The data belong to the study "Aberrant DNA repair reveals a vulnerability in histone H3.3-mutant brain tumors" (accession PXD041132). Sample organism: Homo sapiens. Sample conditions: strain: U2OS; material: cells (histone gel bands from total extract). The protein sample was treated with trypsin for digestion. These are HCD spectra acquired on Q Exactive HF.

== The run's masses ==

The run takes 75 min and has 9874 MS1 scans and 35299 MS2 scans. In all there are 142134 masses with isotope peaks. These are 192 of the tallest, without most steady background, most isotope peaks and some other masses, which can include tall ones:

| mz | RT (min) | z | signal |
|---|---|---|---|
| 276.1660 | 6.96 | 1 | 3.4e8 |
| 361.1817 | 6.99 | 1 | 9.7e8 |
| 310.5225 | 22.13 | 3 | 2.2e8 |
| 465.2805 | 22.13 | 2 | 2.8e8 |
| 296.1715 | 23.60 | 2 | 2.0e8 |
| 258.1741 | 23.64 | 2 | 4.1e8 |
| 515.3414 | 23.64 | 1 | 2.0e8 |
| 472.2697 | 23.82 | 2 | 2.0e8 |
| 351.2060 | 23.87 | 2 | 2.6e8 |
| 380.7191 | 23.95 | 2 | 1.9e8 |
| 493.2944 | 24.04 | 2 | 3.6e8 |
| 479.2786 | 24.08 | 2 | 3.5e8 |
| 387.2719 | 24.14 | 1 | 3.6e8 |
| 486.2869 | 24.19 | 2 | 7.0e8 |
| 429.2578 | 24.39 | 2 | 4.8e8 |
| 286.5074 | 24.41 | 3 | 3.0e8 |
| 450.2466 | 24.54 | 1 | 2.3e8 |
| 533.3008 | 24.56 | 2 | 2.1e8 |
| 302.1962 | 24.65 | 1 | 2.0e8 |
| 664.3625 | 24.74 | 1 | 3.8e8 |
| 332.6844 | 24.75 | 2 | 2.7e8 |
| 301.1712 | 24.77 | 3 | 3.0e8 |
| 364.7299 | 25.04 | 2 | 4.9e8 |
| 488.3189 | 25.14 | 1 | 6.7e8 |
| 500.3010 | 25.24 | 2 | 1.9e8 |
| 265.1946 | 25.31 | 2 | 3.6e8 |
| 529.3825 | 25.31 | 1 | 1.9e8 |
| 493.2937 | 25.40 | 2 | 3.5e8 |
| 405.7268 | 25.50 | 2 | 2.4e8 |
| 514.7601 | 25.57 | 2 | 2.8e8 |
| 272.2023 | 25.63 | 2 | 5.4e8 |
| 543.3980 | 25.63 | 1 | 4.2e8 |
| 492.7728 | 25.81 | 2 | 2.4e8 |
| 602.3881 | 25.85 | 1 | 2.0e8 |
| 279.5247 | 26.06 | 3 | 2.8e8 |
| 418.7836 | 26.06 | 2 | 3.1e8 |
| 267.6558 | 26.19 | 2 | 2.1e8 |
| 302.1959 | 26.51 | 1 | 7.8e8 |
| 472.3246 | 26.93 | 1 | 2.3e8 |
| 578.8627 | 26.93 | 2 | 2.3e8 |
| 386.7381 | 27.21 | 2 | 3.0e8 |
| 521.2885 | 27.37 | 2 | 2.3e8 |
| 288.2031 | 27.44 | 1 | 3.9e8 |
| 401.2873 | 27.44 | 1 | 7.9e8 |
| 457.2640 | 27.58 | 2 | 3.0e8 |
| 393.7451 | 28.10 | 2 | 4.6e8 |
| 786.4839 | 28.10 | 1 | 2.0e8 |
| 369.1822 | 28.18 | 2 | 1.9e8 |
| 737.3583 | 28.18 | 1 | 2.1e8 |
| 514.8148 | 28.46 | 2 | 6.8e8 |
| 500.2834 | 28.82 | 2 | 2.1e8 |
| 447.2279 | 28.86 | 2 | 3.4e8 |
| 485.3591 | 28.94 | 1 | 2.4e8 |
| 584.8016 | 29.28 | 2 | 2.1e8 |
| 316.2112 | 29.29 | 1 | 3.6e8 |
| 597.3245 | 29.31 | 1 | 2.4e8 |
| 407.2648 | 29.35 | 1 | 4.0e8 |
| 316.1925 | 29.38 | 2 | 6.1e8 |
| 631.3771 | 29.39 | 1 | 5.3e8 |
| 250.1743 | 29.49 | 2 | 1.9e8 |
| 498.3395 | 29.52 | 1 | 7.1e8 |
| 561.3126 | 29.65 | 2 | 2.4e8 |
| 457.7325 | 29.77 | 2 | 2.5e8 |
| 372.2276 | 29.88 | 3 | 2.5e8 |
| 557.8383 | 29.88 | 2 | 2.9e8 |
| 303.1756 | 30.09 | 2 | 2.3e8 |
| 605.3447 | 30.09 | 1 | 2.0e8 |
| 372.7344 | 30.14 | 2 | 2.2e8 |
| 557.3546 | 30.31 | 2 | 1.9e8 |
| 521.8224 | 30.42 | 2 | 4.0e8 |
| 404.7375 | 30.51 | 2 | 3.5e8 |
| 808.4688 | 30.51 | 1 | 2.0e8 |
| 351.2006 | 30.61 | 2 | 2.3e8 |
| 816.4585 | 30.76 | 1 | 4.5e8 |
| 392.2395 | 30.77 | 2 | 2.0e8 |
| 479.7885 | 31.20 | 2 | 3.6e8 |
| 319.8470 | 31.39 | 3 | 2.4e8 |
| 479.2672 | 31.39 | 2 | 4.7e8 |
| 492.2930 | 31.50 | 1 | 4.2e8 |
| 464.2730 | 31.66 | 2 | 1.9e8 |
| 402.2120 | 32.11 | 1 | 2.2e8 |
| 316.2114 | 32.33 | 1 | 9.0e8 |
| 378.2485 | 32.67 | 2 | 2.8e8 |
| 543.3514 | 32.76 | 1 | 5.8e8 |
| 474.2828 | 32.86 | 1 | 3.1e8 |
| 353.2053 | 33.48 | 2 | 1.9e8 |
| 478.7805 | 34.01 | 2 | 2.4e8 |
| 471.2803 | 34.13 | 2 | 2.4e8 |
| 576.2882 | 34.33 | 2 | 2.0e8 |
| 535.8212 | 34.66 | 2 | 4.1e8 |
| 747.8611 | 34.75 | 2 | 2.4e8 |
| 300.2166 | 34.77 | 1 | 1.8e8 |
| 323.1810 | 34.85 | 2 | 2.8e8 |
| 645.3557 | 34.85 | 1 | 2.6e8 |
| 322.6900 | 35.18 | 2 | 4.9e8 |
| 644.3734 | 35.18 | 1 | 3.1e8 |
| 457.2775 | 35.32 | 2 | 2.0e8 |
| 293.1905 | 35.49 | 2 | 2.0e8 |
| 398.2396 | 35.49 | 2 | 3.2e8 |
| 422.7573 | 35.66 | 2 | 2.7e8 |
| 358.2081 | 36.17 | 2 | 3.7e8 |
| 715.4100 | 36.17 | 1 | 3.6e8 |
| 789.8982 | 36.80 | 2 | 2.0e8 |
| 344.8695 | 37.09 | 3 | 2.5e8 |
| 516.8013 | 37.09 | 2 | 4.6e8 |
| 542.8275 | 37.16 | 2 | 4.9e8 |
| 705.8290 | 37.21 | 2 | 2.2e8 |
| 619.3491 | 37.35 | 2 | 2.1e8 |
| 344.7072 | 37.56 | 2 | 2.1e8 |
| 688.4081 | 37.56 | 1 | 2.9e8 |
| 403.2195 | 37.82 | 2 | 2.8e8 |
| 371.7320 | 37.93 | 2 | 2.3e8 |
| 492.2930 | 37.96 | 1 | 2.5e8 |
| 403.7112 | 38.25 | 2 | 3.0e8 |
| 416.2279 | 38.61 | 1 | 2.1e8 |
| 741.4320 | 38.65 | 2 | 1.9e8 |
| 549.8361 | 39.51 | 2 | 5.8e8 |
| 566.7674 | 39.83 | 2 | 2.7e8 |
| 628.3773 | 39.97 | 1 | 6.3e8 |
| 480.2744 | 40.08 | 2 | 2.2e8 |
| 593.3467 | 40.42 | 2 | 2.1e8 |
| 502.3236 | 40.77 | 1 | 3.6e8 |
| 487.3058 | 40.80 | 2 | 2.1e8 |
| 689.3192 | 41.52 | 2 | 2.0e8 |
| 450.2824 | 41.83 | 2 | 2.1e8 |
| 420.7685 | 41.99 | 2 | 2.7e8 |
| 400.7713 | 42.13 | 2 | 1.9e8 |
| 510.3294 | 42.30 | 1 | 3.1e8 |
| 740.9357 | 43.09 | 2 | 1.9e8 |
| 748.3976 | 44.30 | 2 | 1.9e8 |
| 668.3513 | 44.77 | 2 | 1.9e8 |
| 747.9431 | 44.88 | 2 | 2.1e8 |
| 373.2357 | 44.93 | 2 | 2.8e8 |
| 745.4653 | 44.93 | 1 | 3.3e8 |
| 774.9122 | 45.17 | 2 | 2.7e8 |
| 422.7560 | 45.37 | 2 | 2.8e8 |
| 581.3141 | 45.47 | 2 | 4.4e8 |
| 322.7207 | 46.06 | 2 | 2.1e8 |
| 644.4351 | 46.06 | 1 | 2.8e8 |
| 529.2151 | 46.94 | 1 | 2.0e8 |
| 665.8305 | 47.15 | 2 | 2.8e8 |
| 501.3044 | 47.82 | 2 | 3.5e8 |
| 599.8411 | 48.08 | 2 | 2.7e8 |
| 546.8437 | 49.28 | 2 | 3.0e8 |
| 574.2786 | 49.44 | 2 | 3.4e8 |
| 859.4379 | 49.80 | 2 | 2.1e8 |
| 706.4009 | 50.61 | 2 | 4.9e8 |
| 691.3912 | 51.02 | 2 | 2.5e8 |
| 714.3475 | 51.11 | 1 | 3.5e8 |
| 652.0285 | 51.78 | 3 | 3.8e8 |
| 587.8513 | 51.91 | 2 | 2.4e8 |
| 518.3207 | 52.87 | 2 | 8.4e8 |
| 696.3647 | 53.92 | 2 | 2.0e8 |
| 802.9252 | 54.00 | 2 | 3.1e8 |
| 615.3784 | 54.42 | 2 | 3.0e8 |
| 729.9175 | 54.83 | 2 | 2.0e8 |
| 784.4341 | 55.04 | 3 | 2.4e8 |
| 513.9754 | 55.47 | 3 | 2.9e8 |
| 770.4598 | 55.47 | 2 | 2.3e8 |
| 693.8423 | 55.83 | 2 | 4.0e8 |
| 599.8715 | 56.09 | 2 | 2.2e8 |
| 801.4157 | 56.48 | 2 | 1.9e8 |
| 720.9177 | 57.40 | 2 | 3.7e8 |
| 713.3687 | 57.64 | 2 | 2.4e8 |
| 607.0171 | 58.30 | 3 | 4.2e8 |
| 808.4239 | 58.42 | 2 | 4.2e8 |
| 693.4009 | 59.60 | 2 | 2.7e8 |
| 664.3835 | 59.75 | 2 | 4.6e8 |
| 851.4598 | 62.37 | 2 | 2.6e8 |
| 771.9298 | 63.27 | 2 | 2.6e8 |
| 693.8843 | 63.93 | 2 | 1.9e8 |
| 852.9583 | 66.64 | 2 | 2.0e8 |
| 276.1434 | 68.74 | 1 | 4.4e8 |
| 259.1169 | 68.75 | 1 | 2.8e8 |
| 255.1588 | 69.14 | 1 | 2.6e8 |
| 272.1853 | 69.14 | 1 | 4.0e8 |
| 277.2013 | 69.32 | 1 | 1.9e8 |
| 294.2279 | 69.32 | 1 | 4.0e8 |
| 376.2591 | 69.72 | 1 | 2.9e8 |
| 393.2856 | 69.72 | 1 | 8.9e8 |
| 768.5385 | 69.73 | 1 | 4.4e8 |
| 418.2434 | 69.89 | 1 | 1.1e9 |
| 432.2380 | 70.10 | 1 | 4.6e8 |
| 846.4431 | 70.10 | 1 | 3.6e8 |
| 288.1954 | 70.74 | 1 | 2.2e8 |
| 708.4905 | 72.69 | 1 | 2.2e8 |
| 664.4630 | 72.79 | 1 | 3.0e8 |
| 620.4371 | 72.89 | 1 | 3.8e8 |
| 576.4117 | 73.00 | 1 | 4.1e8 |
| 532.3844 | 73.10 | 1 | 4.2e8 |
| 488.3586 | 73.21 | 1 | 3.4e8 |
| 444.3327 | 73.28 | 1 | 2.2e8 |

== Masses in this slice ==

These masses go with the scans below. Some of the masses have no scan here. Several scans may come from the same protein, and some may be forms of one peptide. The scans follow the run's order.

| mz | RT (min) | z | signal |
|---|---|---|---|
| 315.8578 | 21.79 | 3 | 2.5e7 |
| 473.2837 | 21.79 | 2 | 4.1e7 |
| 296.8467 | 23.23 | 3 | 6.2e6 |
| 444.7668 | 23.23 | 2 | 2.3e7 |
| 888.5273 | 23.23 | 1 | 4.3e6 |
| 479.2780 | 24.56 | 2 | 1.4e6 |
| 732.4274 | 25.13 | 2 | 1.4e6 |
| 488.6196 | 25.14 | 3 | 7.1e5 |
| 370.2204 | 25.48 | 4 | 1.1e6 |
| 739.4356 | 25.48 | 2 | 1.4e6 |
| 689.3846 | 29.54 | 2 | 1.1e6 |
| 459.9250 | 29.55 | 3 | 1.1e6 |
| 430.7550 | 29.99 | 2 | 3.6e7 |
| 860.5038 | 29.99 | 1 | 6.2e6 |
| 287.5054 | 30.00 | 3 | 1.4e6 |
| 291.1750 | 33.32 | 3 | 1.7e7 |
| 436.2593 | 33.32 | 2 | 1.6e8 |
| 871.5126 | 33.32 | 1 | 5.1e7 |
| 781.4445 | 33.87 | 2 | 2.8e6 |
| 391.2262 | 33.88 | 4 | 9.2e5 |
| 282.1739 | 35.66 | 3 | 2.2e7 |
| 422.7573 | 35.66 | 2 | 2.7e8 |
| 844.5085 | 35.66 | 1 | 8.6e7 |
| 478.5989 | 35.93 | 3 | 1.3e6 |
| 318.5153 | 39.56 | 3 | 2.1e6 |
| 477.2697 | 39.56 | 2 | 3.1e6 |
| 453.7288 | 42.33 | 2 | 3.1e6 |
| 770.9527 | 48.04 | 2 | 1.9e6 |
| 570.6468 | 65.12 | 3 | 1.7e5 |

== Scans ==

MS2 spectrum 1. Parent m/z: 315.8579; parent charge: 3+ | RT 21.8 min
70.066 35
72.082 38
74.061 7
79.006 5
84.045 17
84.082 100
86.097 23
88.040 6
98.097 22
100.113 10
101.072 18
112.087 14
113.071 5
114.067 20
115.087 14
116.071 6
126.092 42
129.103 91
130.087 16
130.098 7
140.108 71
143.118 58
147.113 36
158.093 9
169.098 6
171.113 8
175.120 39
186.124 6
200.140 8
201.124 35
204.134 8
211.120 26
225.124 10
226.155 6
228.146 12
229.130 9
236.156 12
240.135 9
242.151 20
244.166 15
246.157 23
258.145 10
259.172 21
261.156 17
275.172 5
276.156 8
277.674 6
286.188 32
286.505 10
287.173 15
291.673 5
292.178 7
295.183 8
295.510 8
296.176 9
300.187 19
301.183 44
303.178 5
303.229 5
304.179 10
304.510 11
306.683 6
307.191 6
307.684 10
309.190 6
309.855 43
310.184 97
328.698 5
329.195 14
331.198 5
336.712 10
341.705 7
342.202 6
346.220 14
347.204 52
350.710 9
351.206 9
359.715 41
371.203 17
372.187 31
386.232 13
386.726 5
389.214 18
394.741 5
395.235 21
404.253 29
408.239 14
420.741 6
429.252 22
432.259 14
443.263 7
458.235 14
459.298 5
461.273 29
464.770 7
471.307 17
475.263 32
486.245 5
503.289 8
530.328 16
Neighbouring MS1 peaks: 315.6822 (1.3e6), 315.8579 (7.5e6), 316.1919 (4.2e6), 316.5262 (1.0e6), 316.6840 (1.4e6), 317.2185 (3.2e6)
Sequence: ARTK[Methyl]QTAR [probable, 90%]
From: Histone H3.3 (H3-3A, P84243) (or a close relative)
Ions assigned: 74.06 is Imm-T; 84.05 is Imm-Q-NH3; 101.07 is Imm-Q; 112.09 is Imm-R-NH3; 158.09 is y1-NH3; 175.12 is y1; 211.12 is b2-NH3; 228.15 is b2; 229.13 is y2-NH3; 236.16 is b4++; 246.16 is y2; 291.67 is b5-NH3++; 292.18 is y7+++; 300.19 is b5++; 309.19 is y5++; 309.86 is p-H2O+++; 310.18 is p-NH3+++; 329.20 is b3; 341.71 is b6-H2O++; 347.20 is y3; 350.71 is b6++; 351.21 is y6-NH3++; 359.72 is y6++; 386.23 is b7++; 429.25 is y7-NH3++; 443.26 is internal-K[Methyl]QTA; 458.24 is y4-NH3; 471.31 is b4; 475.26 is y4

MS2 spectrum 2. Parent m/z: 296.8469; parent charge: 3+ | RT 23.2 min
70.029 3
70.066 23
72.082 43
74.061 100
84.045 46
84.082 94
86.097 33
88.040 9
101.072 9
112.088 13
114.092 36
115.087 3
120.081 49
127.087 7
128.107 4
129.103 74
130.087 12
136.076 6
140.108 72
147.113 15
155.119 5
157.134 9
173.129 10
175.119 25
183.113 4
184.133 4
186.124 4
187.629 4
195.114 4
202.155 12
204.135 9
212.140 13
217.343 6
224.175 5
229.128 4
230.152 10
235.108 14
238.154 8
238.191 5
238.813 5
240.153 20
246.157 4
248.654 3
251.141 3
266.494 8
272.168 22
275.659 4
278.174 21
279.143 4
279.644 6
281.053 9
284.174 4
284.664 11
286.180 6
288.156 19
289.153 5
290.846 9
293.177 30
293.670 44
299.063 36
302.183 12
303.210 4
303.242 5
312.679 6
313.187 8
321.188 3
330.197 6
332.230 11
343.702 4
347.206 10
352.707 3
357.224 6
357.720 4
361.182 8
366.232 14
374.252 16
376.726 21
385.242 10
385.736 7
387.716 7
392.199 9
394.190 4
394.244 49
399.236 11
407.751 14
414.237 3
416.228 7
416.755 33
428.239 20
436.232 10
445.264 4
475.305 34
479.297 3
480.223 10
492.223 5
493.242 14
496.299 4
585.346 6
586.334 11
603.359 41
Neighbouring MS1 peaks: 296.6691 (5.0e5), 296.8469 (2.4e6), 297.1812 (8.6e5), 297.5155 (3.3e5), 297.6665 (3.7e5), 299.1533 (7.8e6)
Sequence: TK[Propionyl]QTARK [probable, 90%]
From: Histone H3.3 (H3-3A, P84243) (or a close relative)
Ions assigned: 74.06 is y1++; 84.05 is Imm-Q-NH3; 84.08 is Imm-K-NH3; 101.07 is Imm-Q; 112.09 is Imm-R-NH3; 129.10 is y1-H2O; 130.09 is y1-NH3; 147.11 is y1; 187.63 is y3++; 238.15 is y4++; 286.18 is b2; 290.85 is p-H2O+++; 293.18 is y5-H2O++; 293.67 is y5-NH3++; 302.18 is y5++; 303.21 is y2; 357.22 is y3-NH3; 374.25 is y3; 385.24 is y6-H2O++; 385.74 is y6-NH3++; 394.24 is y6++; 414.24 is b3; 475.31 is y4; 585.35 is y5-H2O; 586.33 is y5-NH3; 603.36 is y5

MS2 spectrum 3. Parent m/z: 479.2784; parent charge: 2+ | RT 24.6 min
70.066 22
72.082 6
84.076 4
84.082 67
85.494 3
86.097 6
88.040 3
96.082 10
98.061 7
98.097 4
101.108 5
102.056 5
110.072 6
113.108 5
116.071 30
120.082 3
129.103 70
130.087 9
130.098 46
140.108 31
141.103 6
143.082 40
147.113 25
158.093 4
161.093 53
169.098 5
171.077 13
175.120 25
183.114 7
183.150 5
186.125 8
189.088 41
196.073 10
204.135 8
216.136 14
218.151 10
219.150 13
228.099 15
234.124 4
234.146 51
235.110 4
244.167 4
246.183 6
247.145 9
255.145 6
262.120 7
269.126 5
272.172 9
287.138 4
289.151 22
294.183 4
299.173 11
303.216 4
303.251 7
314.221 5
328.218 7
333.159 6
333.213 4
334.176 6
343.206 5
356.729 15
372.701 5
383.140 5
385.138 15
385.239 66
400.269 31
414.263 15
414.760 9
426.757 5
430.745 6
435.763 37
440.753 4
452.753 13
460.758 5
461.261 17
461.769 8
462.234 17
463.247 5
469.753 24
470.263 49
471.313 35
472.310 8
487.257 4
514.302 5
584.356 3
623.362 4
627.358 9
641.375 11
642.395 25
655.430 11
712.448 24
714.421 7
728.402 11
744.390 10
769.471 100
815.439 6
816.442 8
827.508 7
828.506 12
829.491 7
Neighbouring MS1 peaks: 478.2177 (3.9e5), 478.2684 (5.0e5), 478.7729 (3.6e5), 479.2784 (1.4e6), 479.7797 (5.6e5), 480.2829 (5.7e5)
Sequence: STGGK[Propionyl]APRK [probable, 90%]
From: Histone H3.3 (H3-3A, P84243) (or a close relative)
Ions assigned: 70.07 is Imm-P; 84.08 is Imm-K-NH3; 101.11 is Imm-K; 129.10 is y1-H2O; 130.09 is y1-NH3; 147.11 is y1; 161.09 is a2; 171.08 is b2-H2O; 189.09 is b2; 228.10 is b3-H2O; 299.17 is internal-GGK[Propionyl]; 303.22 is y2; 328.22 is y5++; 356.73 is y6++; 385.24 is y7++; 400.27 is y3; 426.76 is y8-H2O++; 435.76 is y8++; 487.26 is b5; 655.43 is y5; 712.45 is y6; 769.47 is y7

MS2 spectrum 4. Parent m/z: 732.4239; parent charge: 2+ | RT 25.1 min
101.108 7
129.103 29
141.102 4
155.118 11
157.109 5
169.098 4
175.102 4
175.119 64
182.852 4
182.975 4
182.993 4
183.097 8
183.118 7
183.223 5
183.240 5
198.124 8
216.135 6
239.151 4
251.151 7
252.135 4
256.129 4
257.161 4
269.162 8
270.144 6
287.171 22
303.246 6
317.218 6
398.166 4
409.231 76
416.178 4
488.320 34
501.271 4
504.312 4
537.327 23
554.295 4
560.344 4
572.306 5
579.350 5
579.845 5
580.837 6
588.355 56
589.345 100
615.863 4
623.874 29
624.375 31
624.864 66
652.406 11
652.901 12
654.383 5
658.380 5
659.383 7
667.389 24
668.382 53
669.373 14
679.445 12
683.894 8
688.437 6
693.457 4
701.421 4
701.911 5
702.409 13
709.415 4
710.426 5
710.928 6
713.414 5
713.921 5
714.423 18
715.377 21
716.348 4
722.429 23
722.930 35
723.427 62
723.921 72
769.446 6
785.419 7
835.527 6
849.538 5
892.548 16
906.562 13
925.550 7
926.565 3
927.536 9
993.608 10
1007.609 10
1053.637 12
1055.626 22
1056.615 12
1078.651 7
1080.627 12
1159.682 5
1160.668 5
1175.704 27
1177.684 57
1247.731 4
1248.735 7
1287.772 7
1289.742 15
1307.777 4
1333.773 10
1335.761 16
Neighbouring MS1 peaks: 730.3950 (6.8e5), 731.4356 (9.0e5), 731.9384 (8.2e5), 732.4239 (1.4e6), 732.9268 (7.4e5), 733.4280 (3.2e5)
Sequence: KSAPSTGGVK[Methyl]KPHR [probable, 90%]
From: Histone H3.3 (H3-3A, P84243)
Ions assigned: 101.11 is a1; 141.10 is internal-AP-CO; 157.11 is y1-H2O; 169.10 is internal-AP; 175.12 is y1; 198.12 is b2-H2O; 216.14 is b2; 256.13 is internal-SAP; 269.16 is b3-H2O; 270.14 is b3-NH3; 287.17 is b3; 409.23 is y3; 537.33 is y4; 554.30 is b6-H2O; 572.31 is b6; 580.84 is y11-NH3++; 589.35 is y11++; 615.86 is y12-H2O++; 624.86 is y12++; 659.38 is y13-H2O++; 668.38 is y13++; 679.45 is y5; 723.43 is p-H2O++; 723.92 is p-NH3++; 785.42 is b9; 835.53 is y7; 892.55 is y8; 927.54 is b10; 993.61 is y9; 1055.63 is b11; 1080.63 is y10; 1159.68 is y11-H2O; 1160.67 is y11-NH3; 1177.68 is y11; 1248.74 is y12; 1289.74 is b13; 1335.76 is y13

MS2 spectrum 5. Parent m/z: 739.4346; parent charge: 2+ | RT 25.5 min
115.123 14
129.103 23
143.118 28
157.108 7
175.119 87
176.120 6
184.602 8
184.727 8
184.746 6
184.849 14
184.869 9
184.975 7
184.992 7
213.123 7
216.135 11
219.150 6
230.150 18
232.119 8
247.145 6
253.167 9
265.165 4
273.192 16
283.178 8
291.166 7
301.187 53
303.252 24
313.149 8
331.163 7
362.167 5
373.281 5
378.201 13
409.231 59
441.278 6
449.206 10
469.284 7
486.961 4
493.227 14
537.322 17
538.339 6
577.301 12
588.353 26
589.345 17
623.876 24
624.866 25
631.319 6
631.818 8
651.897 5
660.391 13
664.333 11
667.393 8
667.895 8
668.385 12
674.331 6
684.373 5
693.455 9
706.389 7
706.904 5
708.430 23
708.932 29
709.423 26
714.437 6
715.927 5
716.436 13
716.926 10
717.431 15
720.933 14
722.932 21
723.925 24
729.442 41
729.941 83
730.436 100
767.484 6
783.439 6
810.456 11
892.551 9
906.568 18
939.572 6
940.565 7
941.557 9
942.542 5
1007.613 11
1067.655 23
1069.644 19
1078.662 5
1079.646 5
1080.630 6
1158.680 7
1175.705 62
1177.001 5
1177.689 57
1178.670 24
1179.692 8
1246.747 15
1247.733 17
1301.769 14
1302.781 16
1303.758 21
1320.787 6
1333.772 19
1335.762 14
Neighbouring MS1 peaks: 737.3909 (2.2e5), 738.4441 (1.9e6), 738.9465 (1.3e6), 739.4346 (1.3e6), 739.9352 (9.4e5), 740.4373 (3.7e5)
Relative to scan 4, the neutral mass is about 14.02 Da heavier. The peaks in common include that scan's b2, y1, y3 and y4. Moved by the same mass: that scan's b10 to 941.56, b11 to 1069.64, b13 to 1303.76, y5 to 693.46, y8 to 906.57.
Sequence: KSAPSTGGVK[Dimethyl]KPHR [probable, 90%]
From: Histone H3.3 (H3-3A, P84243)
Ions assigned: 157.11 is y1-H2O; 175.12 is y1; 216.14 is b2; 409.23 is y3; 537.32 is y4; 693.46 is y5; 730.44 is p-H2O++; 906.57 is y8; 941.56 is b10; 1007.61 is y9; 1069.64 is b11; 1303.76 is b13

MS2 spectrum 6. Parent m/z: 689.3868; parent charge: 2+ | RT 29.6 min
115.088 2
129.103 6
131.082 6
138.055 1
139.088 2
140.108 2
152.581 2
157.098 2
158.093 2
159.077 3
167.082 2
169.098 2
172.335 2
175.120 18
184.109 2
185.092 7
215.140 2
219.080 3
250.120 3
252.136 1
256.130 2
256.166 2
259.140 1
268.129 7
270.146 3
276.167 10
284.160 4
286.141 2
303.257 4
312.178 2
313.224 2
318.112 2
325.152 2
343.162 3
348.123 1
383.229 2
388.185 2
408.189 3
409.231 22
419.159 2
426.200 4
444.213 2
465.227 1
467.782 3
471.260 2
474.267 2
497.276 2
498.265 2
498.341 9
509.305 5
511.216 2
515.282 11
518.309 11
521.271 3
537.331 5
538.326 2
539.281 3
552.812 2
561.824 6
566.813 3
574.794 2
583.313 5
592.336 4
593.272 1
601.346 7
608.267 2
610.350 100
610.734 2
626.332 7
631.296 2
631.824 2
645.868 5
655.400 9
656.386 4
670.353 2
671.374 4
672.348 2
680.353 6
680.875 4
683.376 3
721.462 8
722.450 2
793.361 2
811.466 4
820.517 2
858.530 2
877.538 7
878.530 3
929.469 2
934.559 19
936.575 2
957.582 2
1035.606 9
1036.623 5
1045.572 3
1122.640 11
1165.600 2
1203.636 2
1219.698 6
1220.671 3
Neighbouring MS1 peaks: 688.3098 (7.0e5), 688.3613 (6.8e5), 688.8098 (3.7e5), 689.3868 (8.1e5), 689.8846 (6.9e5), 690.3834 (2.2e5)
Against scan 4, this peptide measures about 86.07 Da lighter. Recurring here: that scan's y1, y3 and y4.
Sequence: SAPSTGGVK[Propionyl]KPHR [probable, 85%]
From: Histone H3.3 (H3-3A, P84243)
Ions assigned: 129.10 is internal-GV-CO; 131.08 is a2; 157.10 is internal-GV; 158.09 is y1-NH3; 159.08 is b2; 167.08 is internal-PS-H2O; 169.10 is internal-AP; 175.12 is y1; 185.09 is internal-PS; 256.13 is b3; 268.13 is internal-PST-H2O; 286.14 is internal-PST; 312.18 is y2; 313.22 is internal-K[Propionyl]K; 325.15 is b4-H2O; 343.16 is b4; 409.23 is y3; 426.20 is b5-H2O; 444.21 is b5; 467.78 is y8++; 509.31 is y9-H2O++; 518.31 is y9++; 537.33 is y4; 561.82 is y10++; 601.35 is y11-H2O++; 610.35 is y11++; 645.87 is y12++; 680.88 is p-NH3++; 820.52 is y6; 877.54 is y7; 934.56 is y8; 1035.61 is y9; 1122.64 is y10; 1219.70 is y11

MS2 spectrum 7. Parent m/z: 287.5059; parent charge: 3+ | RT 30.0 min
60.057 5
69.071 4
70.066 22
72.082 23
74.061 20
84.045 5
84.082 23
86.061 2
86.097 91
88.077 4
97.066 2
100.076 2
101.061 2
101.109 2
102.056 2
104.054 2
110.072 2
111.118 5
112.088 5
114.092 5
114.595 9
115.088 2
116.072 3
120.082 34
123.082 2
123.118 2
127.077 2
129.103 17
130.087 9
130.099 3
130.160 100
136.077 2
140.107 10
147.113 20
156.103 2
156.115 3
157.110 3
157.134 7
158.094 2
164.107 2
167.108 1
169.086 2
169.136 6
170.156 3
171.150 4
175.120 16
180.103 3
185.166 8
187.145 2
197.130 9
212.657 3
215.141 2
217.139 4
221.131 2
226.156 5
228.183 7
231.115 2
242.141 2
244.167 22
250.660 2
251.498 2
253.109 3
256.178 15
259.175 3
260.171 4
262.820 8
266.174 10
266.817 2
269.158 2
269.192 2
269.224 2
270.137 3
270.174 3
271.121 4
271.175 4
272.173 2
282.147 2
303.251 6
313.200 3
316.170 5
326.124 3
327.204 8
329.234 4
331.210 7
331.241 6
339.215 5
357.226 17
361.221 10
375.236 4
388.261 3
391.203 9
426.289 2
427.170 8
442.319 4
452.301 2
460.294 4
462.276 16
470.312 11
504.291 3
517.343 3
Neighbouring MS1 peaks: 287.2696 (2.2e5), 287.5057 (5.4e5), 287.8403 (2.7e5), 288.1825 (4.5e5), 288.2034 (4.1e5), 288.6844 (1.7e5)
Sequence: RVTIM[Oxidation]PK [secure, 99%]
From: Histone H3.3 (H3-3A, P84243) (or a close relative)
Ions assigned: 70.07 is Imm-P; 72.08 is Imm-V; 74.06 is y1++; 84.08 is Imm-K-NH3; 86.10 is Imm-L/I; 101.11 is Imm-K; 104.05 is Imm-M; 112.09 is Imm-R-NH3; 129.10 is y1-H2O; 130.09 is y1-NH3; 147.11 is y1; 226.16 is y2-H2O; 228.18 is a2; 244.17 is y2; 256.18 is b2; 266.17 is p-CH4SO+++; 327.20 is y3-CH4SO; 329.23 is a3; 339.22 is b3-H2O; 357.23 is b3; 391.20 is y3; 452.30 is b4-H2O; 470.31 is b4; 504.29 is y4

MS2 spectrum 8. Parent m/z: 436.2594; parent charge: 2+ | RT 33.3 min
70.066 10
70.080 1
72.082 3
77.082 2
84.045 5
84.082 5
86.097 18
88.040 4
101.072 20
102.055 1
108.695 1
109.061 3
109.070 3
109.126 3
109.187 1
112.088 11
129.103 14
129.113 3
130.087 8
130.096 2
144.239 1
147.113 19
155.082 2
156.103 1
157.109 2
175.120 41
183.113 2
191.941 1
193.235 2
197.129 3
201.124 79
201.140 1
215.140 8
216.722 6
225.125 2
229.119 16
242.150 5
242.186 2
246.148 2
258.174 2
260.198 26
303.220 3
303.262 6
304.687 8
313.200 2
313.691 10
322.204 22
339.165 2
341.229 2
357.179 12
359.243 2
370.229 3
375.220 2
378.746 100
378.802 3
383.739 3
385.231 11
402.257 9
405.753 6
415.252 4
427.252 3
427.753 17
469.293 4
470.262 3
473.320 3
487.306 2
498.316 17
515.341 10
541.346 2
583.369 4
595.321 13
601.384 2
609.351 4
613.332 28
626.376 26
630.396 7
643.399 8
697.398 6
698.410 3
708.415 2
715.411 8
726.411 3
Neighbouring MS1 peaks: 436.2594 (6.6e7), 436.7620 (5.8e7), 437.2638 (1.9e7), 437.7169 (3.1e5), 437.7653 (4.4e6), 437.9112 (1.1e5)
Sequence: DIQLARR [favoured, 80%]
From: Histone H3.3 (H3-3A, P84243) (or a close relative), if the peptide is right
Ions assigned: 84.05 is Imm-Q-NH3; 86.10 is Imm-L/I; 88.04 is a1; 101.07 is Imm-Q; 112.09 is Imm-R-NH3; 129.11 is Imm-R; 157.11 is y1-H2O; 175.12 is y1; 201.12 is a2; 229.12 is b2; 242.15 is internal-IQ; 258.17 is y4++; 313.69 is y5-NH3++; 322.20 is y5++; 339.17 is b3-H2O; 341.23 is internal-LAR; 357.18 is b3; 370.23 is y6-NH3++; 378.75 is y6++; 385.23 is y3-NH3; 402.26 is y3; 427.25 is p-H2O++; 470.26 is b4; 498.32 is y4-NH3; 515.34 is y4; 626.38 is y5-NH3; 643.40 is y5; 697.40 is b6

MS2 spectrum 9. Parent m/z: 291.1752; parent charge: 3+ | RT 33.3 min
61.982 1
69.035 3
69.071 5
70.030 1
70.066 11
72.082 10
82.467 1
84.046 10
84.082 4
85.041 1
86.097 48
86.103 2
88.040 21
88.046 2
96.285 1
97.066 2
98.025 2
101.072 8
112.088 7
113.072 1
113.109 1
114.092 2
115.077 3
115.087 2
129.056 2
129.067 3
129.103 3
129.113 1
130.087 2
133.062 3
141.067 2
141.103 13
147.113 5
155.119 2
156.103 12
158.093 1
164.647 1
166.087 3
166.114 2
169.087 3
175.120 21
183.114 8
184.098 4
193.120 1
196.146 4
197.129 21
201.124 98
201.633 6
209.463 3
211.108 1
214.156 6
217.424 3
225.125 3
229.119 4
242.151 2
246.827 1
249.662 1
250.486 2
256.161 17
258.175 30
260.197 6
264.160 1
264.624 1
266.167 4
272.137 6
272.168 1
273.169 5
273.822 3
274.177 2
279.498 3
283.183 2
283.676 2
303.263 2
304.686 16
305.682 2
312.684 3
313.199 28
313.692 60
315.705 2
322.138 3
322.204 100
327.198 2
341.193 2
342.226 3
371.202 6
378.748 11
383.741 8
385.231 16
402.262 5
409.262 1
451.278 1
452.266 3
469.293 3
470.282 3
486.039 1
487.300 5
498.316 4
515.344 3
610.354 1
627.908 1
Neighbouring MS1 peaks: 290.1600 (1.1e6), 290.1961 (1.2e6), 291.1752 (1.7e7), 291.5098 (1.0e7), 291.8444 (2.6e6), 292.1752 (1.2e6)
Sequence: DIQLARR [secure, 99%]
From: Histone H3.3 (H3-3A, P84243) (or a close relative)
Ions assigned: 84.05 is Imm-Q-NH3; 86.10 is Imm-L/I; 88.04 is a1; 101.07 is Imm-Q; 112.09 is Imm-R-NH3; 129.11 is Imm-R; 158.09 is y1-NH3; 166.11 is y2++; 175.12 is y1; 193.12 is y3-NH3++; 201.12 is a2; 201.63 is y3++; 211.11 is b2-H2O; 214.16 is internal-IQ-CO; 229.12 is b2; 242.15 is internal-IQ; 249.66 is y4-NH3++; 258.18 is y4++; 313.69 is y5-NH3++; 322.20 is y5++; 378.75 is y6++; 385.23 is y3-NH3; 402.26 is y3; 469.29 is internal-QLAR; 498.32 is y4-NH3; 515.34 is y4

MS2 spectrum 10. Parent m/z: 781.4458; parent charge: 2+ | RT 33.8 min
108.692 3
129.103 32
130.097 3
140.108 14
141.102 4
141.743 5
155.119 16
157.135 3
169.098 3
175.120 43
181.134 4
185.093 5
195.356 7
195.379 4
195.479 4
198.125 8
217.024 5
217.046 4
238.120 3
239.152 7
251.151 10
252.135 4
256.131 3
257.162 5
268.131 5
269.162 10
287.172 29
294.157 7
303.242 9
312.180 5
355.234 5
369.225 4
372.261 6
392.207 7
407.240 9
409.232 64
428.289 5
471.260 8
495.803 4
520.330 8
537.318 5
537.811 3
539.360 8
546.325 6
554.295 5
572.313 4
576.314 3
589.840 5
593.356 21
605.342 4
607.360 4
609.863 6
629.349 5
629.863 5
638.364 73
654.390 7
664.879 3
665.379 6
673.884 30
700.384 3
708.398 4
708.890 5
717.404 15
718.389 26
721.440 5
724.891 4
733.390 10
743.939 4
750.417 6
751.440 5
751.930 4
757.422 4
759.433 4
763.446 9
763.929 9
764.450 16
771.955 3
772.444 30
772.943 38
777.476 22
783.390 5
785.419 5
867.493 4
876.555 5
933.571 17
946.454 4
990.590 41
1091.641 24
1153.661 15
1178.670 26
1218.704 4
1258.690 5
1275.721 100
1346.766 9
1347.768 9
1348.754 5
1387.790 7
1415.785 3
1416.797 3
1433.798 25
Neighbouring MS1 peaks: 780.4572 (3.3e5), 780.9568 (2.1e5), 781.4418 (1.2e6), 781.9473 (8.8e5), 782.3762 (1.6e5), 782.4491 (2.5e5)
Against scan 6, the neutral mass is about 184.12 Da heavier. Shared peaks include scan 6's y1, y2 and y3.
Sequence: KSAPSTGGVK[Propionyl]K[Propionyl]PHR [probable, 90%]
From: Histone H3.3 (H3-3A, P84243)
Ions assigned: 141.10 is internal-AP-CO; 169.10 is internal-AP; 175.12 is y1; 185.09 is internal-PS; 198.13 is b2-H2O; 238.12 is internal-SAP-H2O; 256.13 is internal-SAP; 269.16 is b3-H2O; 287.17 is b3; 312.18 is y2; 392.21 is y3-NH3; 409.23 is y3; 471.26 is b5; 495.80 is y8++; 537.32 is y9-H2O++; 537.81 is y9-NH3++; 546.33 is y9++; 554.30 is b6-H2O; 572.31 is b6; 589.84 is y10++; 593.36 is y4; 629.86 is y11-NH3++; 638.36 is y11++; 664.88 is y12-H2O++; 665.38 is y12-NH3++; 673.88 is y12++; 708.40 is y13-H2O++; 708.89 is y13-NH3++; 717.40 is y13++; 757.42 is a9; 772.44 is p-H2O++; 772.94 is p-NH3++; 777.48 is y5; 785.42 is b9; 876.56 is y6; 933.57 is y7; 990.59 is y8; 1091.64 is y9; 1153.66 is b11; 1178.67 is y10; 1258.69 is y11-NH3; 1275.72 is y11; 1346.77 is y12; 1347.77 is y12 iso1; 1387.79 is b13; 1415.79 is y13-H2O; 1416.80 is y13-H2O iso1; 1433.80 is y13

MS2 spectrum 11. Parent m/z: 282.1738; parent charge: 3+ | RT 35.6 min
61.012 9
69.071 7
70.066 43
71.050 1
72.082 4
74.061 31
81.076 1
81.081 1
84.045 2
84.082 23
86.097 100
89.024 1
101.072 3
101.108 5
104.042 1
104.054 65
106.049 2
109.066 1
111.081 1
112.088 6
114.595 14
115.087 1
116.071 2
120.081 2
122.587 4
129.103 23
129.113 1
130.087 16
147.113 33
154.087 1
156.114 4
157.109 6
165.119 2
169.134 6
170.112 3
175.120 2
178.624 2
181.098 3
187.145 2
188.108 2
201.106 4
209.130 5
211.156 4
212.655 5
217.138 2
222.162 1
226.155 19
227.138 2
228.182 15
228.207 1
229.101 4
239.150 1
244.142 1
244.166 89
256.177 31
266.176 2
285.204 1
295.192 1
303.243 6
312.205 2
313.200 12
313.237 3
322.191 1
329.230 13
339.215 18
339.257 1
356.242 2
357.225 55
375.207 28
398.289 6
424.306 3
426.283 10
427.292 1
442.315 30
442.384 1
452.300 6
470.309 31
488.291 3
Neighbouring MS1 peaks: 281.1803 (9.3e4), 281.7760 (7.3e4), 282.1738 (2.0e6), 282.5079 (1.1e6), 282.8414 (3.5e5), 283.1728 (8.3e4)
Compared with scan 7, the neutral mass is about 16.00 Da lighter. Shared peaks include scan 7's b2, b3, b4, y1, y1++ and y2. Shifted by that mass: that scan's y3 to 375.21, y4 to 488.29.
Sequence: RVTIMPK [secure, 99%]
From: Histone H3.3 (H3-3A, P84243) (or a close relative)
Ions assigned: 70.07 is Imm-P; 72.08 is Imm-V; 74.06 is y1++; 84.08 is Imm-K-NH3; 86.10 is Imm-L/I; 101.11 is Imm-K; 104.05 is Imm-M; 112.09 is Imm-R-NH3; 122.59 is y2++; 129.10 is y1-H2O; 129.11 is a1; 130.09 is y1-NH3; 147.11 is y1; 170.11 is b3-H2O++; 188.11 is y3++; 201.11 is internal-MP-CO; 226.16 is y2-H2O; 227.14 is y2-NH3; 228.18 is a2; 229.10 is internal-MP; 239.15 is b2-NH3; 244.17 is y2; 256.18 is b2; 329.23 is a3; 339.22 is b3-H2O; 357.23 is b3; 375.21 is y3; 442.32 is a4; 452.30 is b4-H2O; 470.31 is b4; 488.29 is y4

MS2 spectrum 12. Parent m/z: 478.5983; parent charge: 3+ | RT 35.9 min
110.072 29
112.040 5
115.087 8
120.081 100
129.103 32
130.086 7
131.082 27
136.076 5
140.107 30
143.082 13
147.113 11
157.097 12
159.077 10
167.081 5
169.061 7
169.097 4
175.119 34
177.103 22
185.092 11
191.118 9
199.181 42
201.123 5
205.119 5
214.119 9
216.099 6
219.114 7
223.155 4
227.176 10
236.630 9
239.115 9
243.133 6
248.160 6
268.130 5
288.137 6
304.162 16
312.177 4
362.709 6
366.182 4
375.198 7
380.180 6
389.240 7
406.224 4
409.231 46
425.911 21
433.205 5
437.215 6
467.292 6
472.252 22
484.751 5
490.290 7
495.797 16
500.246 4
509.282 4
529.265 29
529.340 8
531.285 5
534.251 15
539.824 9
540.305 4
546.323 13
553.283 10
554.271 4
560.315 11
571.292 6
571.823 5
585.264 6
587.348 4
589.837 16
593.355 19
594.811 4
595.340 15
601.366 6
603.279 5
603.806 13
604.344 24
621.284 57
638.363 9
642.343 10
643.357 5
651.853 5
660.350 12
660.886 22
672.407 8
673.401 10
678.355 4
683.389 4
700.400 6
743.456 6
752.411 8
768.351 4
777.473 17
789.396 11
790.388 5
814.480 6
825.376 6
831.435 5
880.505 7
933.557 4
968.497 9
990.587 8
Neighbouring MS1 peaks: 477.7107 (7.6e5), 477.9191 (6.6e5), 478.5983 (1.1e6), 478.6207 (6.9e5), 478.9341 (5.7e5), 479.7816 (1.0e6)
Relative to scan 6, this peptide measures about 56.01 Da heavier. Shared peaks include scan 6's b2, y1, y2 and y3. Moved by the same mass, divided by the ion's charge: scan 6's y4 to 593.36, y7 to 933.56, y8 to 990.59, y8++ to 495.80, y9++ to 546.32.
Sequence: SAPSTGGVK[Propionyl]K[Propionyl]PHR [probable, 90%]
From: Histone H3.3 (H3-3A, P84243)
Ions assigned: 110.07 is Imm-H; 131.08 is a2; 159.08 is b2; 175.12 is y1; 205.12 is y3++; 214.12 is internal-GGV; 216.10 is internal-TGG; 312.18 is y2; 389.24 is y5++; 409.23 is y3; 425.91 is y11+++; 495.80 is y8++; 546.32 is y9++; 589.84 is y10++; 593.36 is y4; 638.36 is y11++; 777.47 is y5; 933.56 is y7; 990.59 is y8

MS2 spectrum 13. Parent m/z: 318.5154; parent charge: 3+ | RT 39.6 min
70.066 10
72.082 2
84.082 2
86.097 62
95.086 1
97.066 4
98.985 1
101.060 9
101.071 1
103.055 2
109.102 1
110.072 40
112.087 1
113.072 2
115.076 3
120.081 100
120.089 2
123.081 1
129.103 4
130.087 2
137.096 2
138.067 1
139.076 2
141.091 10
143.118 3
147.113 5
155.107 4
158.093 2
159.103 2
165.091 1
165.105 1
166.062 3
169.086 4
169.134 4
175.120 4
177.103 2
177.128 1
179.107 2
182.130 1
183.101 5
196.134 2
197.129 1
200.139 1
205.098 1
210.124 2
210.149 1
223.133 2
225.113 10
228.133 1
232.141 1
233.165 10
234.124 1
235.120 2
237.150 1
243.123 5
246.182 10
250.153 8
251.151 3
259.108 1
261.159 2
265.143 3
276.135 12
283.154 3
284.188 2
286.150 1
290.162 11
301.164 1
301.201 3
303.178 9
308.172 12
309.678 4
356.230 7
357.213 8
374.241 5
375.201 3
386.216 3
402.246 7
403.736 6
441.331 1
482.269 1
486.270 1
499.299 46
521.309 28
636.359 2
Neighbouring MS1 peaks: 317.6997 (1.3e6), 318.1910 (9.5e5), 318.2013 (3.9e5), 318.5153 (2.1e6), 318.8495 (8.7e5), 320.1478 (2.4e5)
Sequence: FGIHPVAGR [secure, 99%]
From: NAD(P) transhydrogenase, mitochondrial (NNT, Q13423)
Ions assigned: 70.07 is Imm-P; 72.08 is Imm-V; 86.10 is Imm-L/I; 110.07 is Imm-H; 112.09 is Imm-R-NH3; 120.08 is Imm-F; 158.09 is y1-NH3; 169.13 is internal-PV-CO; 175.12 is y1; 177.10 is a2; 197.13 is internal-PV; 205.10 is b2; 228.13 is internal-VAG; 232.14 is y2; 235.12 is internal-HP; 250.15 is y5++; 251.15 is internal-IH; 286.15 is y3-NH3; 303.18 is y3; 308.17 is internal-GIH; 402.25 is y4; 403.74 is y8++; 482.27 is y5-NH3; 499.30 is y5; 636.36 is y6

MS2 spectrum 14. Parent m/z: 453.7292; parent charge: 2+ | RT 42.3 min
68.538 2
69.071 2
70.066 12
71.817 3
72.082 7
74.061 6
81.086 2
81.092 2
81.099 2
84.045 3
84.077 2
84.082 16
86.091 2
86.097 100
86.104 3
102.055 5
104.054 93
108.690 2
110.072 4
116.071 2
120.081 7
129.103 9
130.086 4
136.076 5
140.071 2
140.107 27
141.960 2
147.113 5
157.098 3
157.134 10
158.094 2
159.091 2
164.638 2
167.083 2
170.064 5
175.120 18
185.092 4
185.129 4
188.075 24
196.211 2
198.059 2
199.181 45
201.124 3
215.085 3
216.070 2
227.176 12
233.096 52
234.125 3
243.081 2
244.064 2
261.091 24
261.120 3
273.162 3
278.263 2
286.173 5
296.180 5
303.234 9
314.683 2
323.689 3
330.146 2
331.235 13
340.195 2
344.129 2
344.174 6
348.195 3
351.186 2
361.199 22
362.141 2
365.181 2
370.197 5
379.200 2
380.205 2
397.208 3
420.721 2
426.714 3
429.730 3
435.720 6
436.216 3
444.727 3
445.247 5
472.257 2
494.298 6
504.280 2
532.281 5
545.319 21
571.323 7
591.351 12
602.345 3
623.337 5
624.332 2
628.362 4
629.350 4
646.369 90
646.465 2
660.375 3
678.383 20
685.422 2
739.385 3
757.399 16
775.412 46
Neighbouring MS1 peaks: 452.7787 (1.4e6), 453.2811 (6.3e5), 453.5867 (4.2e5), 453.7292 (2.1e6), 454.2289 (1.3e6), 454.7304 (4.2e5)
Sequence: METAIWR [probable, 95%]
From: Isoform 4 of Cilia- and flagella-associated protein 65 (CFAP65, Q6ZU64-5)
Ions assigned: 74.06 is Imm-T; 84.05 is Imm-E-H2O; 86.10 is Imm-L/I; 102.06 is Imm-E; 104.05 is Imm-M; 157.13 is internal-AI-CO; 158.09 is y1-NH3; 159.09 is Imm-W; 175.12 is y1; 185.13 is internal-AI; 233.10 is a2; 243.08 is b2-H2O; 261.09 is b2; 273.16 is y4++; 314.68 is y5-H2O++; 323.69 is y5++; 344.13 is b3-H2O; 344.17 is y2-NH3; 361.20 is y2; 362.14 is b3; 379.20 is y6-H2O++; 444.73 is p-H2O++; 472.26 is internal-TAIW; 545.32 is y4; 628.36 is y5-H2O; 646.37 is y5; 757.40 is y6-H2O; 775.41 is y6

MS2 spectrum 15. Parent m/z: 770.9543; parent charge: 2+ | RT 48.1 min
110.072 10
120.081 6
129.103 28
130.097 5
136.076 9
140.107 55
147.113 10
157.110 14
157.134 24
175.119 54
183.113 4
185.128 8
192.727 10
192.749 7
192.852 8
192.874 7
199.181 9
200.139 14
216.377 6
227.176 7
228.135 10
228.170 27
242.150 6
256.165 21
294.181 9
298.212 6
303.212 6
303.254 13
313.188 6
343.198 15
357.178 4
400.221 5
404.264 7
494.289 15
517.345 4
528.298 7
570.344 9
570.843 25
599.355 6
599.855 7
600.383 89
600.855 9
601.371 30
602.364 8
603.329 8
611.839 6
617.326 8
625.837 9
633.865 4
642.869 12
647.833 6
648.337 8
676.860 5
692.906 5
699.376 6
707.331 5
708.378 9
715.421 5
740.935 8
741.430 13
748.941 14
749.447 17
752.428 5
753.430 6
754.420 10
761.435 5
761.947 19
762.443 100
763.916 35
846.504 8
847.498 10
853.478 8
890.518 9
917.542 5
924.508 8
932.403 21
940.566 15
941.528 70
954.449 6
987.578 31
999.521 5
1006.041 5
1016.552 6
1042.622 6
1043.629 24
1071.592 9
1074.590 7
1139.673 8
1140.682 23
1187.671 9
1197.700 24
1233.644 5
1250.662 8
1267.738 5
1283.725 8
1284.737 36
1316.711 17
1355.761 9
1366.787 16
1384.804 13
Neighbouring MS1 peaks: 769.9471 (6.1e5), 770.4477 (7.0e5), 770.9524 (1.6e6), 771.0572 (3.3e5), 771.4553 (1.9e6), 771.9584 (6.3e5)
Sequence: RVTIMPKDIQLAR [secure, 99%]
From: Histone H3.3 (H3-3A, P84243) (or a close relative)
Ions assigned: 157.11 is y1-H2O; 175.12 is y1; 313.19 is internal-QLA; 357.18 is internal-DIQ; 600.38 is y5; 692.91 is y12++; 715.42 is y6; 761.95 is p-H2O++; 762.44 is p-NH3++; 924.51 is b8-NH3; 940.57 is y8; 941.53 is b8; 1071.59 is y9; 1267.74 is y11-H2O; 1366.79 is b12; 1384.80 is y12

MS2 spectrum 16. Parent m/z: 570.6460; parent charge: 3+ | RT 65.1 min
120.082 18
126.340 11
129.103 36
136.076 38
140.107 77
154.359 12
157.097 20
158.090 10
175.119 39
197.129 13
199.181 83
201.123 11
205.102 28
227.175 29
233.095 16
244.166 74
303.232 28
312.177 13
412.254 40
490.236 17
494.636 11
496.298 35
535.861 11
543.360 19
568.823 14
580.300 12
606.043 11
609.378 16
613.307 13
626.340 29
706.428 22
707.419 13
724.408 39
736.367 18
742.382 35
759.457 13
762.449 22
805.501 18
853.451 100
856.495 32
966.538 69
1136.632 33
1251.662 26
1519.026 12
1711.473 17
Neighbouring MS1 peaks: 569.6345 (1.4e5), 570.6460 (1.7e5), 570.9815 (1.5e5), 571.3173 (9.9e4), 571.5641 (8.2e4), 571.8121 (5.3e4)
Sequence: ILTMDGLIEDIK[Propionyl]HR [probable, 90%]
From: Small ribosomal subunit protein bS21m (MRPS21, P82921)
Ions assigned: 158.09 is y1-NH3; 175.12 is y1; 199.18 is a2; 205.10 is internal-TM-CO; 227.18 is b2; 233.10 is internal-TM; 312.18 is y2; 496.30 is y3; 568.82 is y9++; 609.38 is y4; 613.31 is b6-H2O; 626.34 is y10++; 724.41 is y5; 742.38 is y12++; 853.45 is y6; 966.54 is y7; 1136.63 is y9; 1251.66 is y10

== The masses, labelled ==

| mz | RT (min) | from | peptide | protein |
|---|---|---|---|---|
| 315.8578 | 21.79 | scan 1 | ARTK[Methyl]QTAR | H3-3A (or a close relative) |
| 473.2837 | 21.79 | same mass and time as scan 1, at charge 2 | ARTK[Methyl]QTAR | H3-3A (or a close relative) |
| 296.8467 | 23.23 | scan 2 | TK[Propionyl]QTARK | H3-3A (or a close relative) |
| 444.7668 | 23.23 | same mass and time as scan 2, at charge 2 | TK[Propionyl]QTARK | H3-3A (or a close relative) |
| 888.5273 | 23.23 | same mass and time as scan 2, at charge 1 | TK[Propionyl]QTARK | H3-3A (or a close relative) |
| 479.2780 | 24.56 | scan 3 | STGGK[Propionyl]APRK | H3-3A (or a close relative) |
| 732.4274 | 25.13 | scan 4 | KSAPSTGGVK[Methyl]KPHR | H3-3A |
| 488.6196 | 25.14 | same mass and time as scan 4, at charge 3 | KSAPSTGGVK[Methyl]KPHR | H3-3A |
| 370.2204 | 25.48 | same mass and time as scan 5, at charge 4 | KSAPSTGGVK[Dimethyl]KPHR | H3-3A |
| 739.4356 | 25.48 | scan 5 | KSAPSTGGVK[Dimethyl]KPHR | H3-3A |
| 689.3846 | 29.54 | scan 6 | SAPSTGGVK[Propionyl]KPHR | H3-3A |
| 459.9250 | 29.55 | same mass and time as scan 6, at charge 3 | SAPSTGGVK[Propionyl]KPHR | H3-3A |
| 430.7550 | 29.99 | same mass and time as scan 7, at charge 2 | RVTIM[Oxidation]PK | H3-3A (or a close relative) |
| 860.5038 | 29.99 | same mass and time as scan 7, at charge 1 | RVTIM[Oxidation]PK | H3-3A (or a close relative) |
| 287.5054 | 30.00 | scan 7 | RVTIM[Oxidation]PK | H3-3A (or a close relative) |
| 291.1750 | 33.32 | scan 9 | DIQLARR | H3-3A (or a close relative) |
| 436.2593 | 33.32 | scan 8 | DIQLARR (uncertain) | H3-3A (or a close relative), if the peptide is right |
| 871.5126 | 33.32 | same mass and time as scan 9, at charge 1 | DIQLARR | H3-3A (or a close relative) |
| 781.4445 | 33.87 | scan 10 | KSAPSTGGVK[Propionyl]K[Propionyl]PHR | H3-3A |
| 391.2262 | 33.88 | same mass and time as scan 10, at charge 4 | KSAPSTGGVK[Propionyl]K[Propionyl]PHR | H3-3A |
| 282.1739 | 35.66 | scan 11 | RVTIMPK | H3-3A (or a close relative) |
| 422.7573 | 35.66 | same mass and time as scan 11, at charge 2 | RVTIMPK | H3-3A (or a close relative) |
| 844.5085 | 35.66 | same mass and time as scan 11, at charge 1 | RVTIMPK | H3-3A (or a close relative) |
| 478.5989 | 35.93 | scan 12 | SAPSTGGVK[Propionyl]K[Propionyl]PHR | H3-3A |
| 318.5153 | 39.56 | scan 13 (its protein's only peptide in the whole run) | FGIHPVAGR | NNT (rests on one peptide) |
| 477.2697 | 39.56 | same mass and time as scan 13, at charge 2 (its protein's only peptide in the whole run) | FGIHPVAGR | NNT (rests on one peptide) |
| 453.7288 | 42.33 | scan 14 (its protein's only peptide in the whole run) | METAIWR | CFAP65 (rests on one peptide) |
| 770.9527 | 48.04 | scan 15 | RVTIMPKDIQLAR | H3-3A (or a close relative) |
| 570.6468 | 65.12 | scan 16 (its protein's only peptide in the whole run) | ILTMDGLIEDIK[Propionyl]HR | MRPS21 (rests on one peptide) |

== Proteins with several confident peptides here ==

- Scans 1, 2, 3, 4, 5, 6, 7, 9, 10, 11, 12 and 15: 8 peptides of Histone H3.3 (H3-3A, P84243). These scans cover residues 2-19, 28-41 and 117-130 of its 136 residues. 6 of the peptides could also come from a close relative. Scan 8 may belong here too.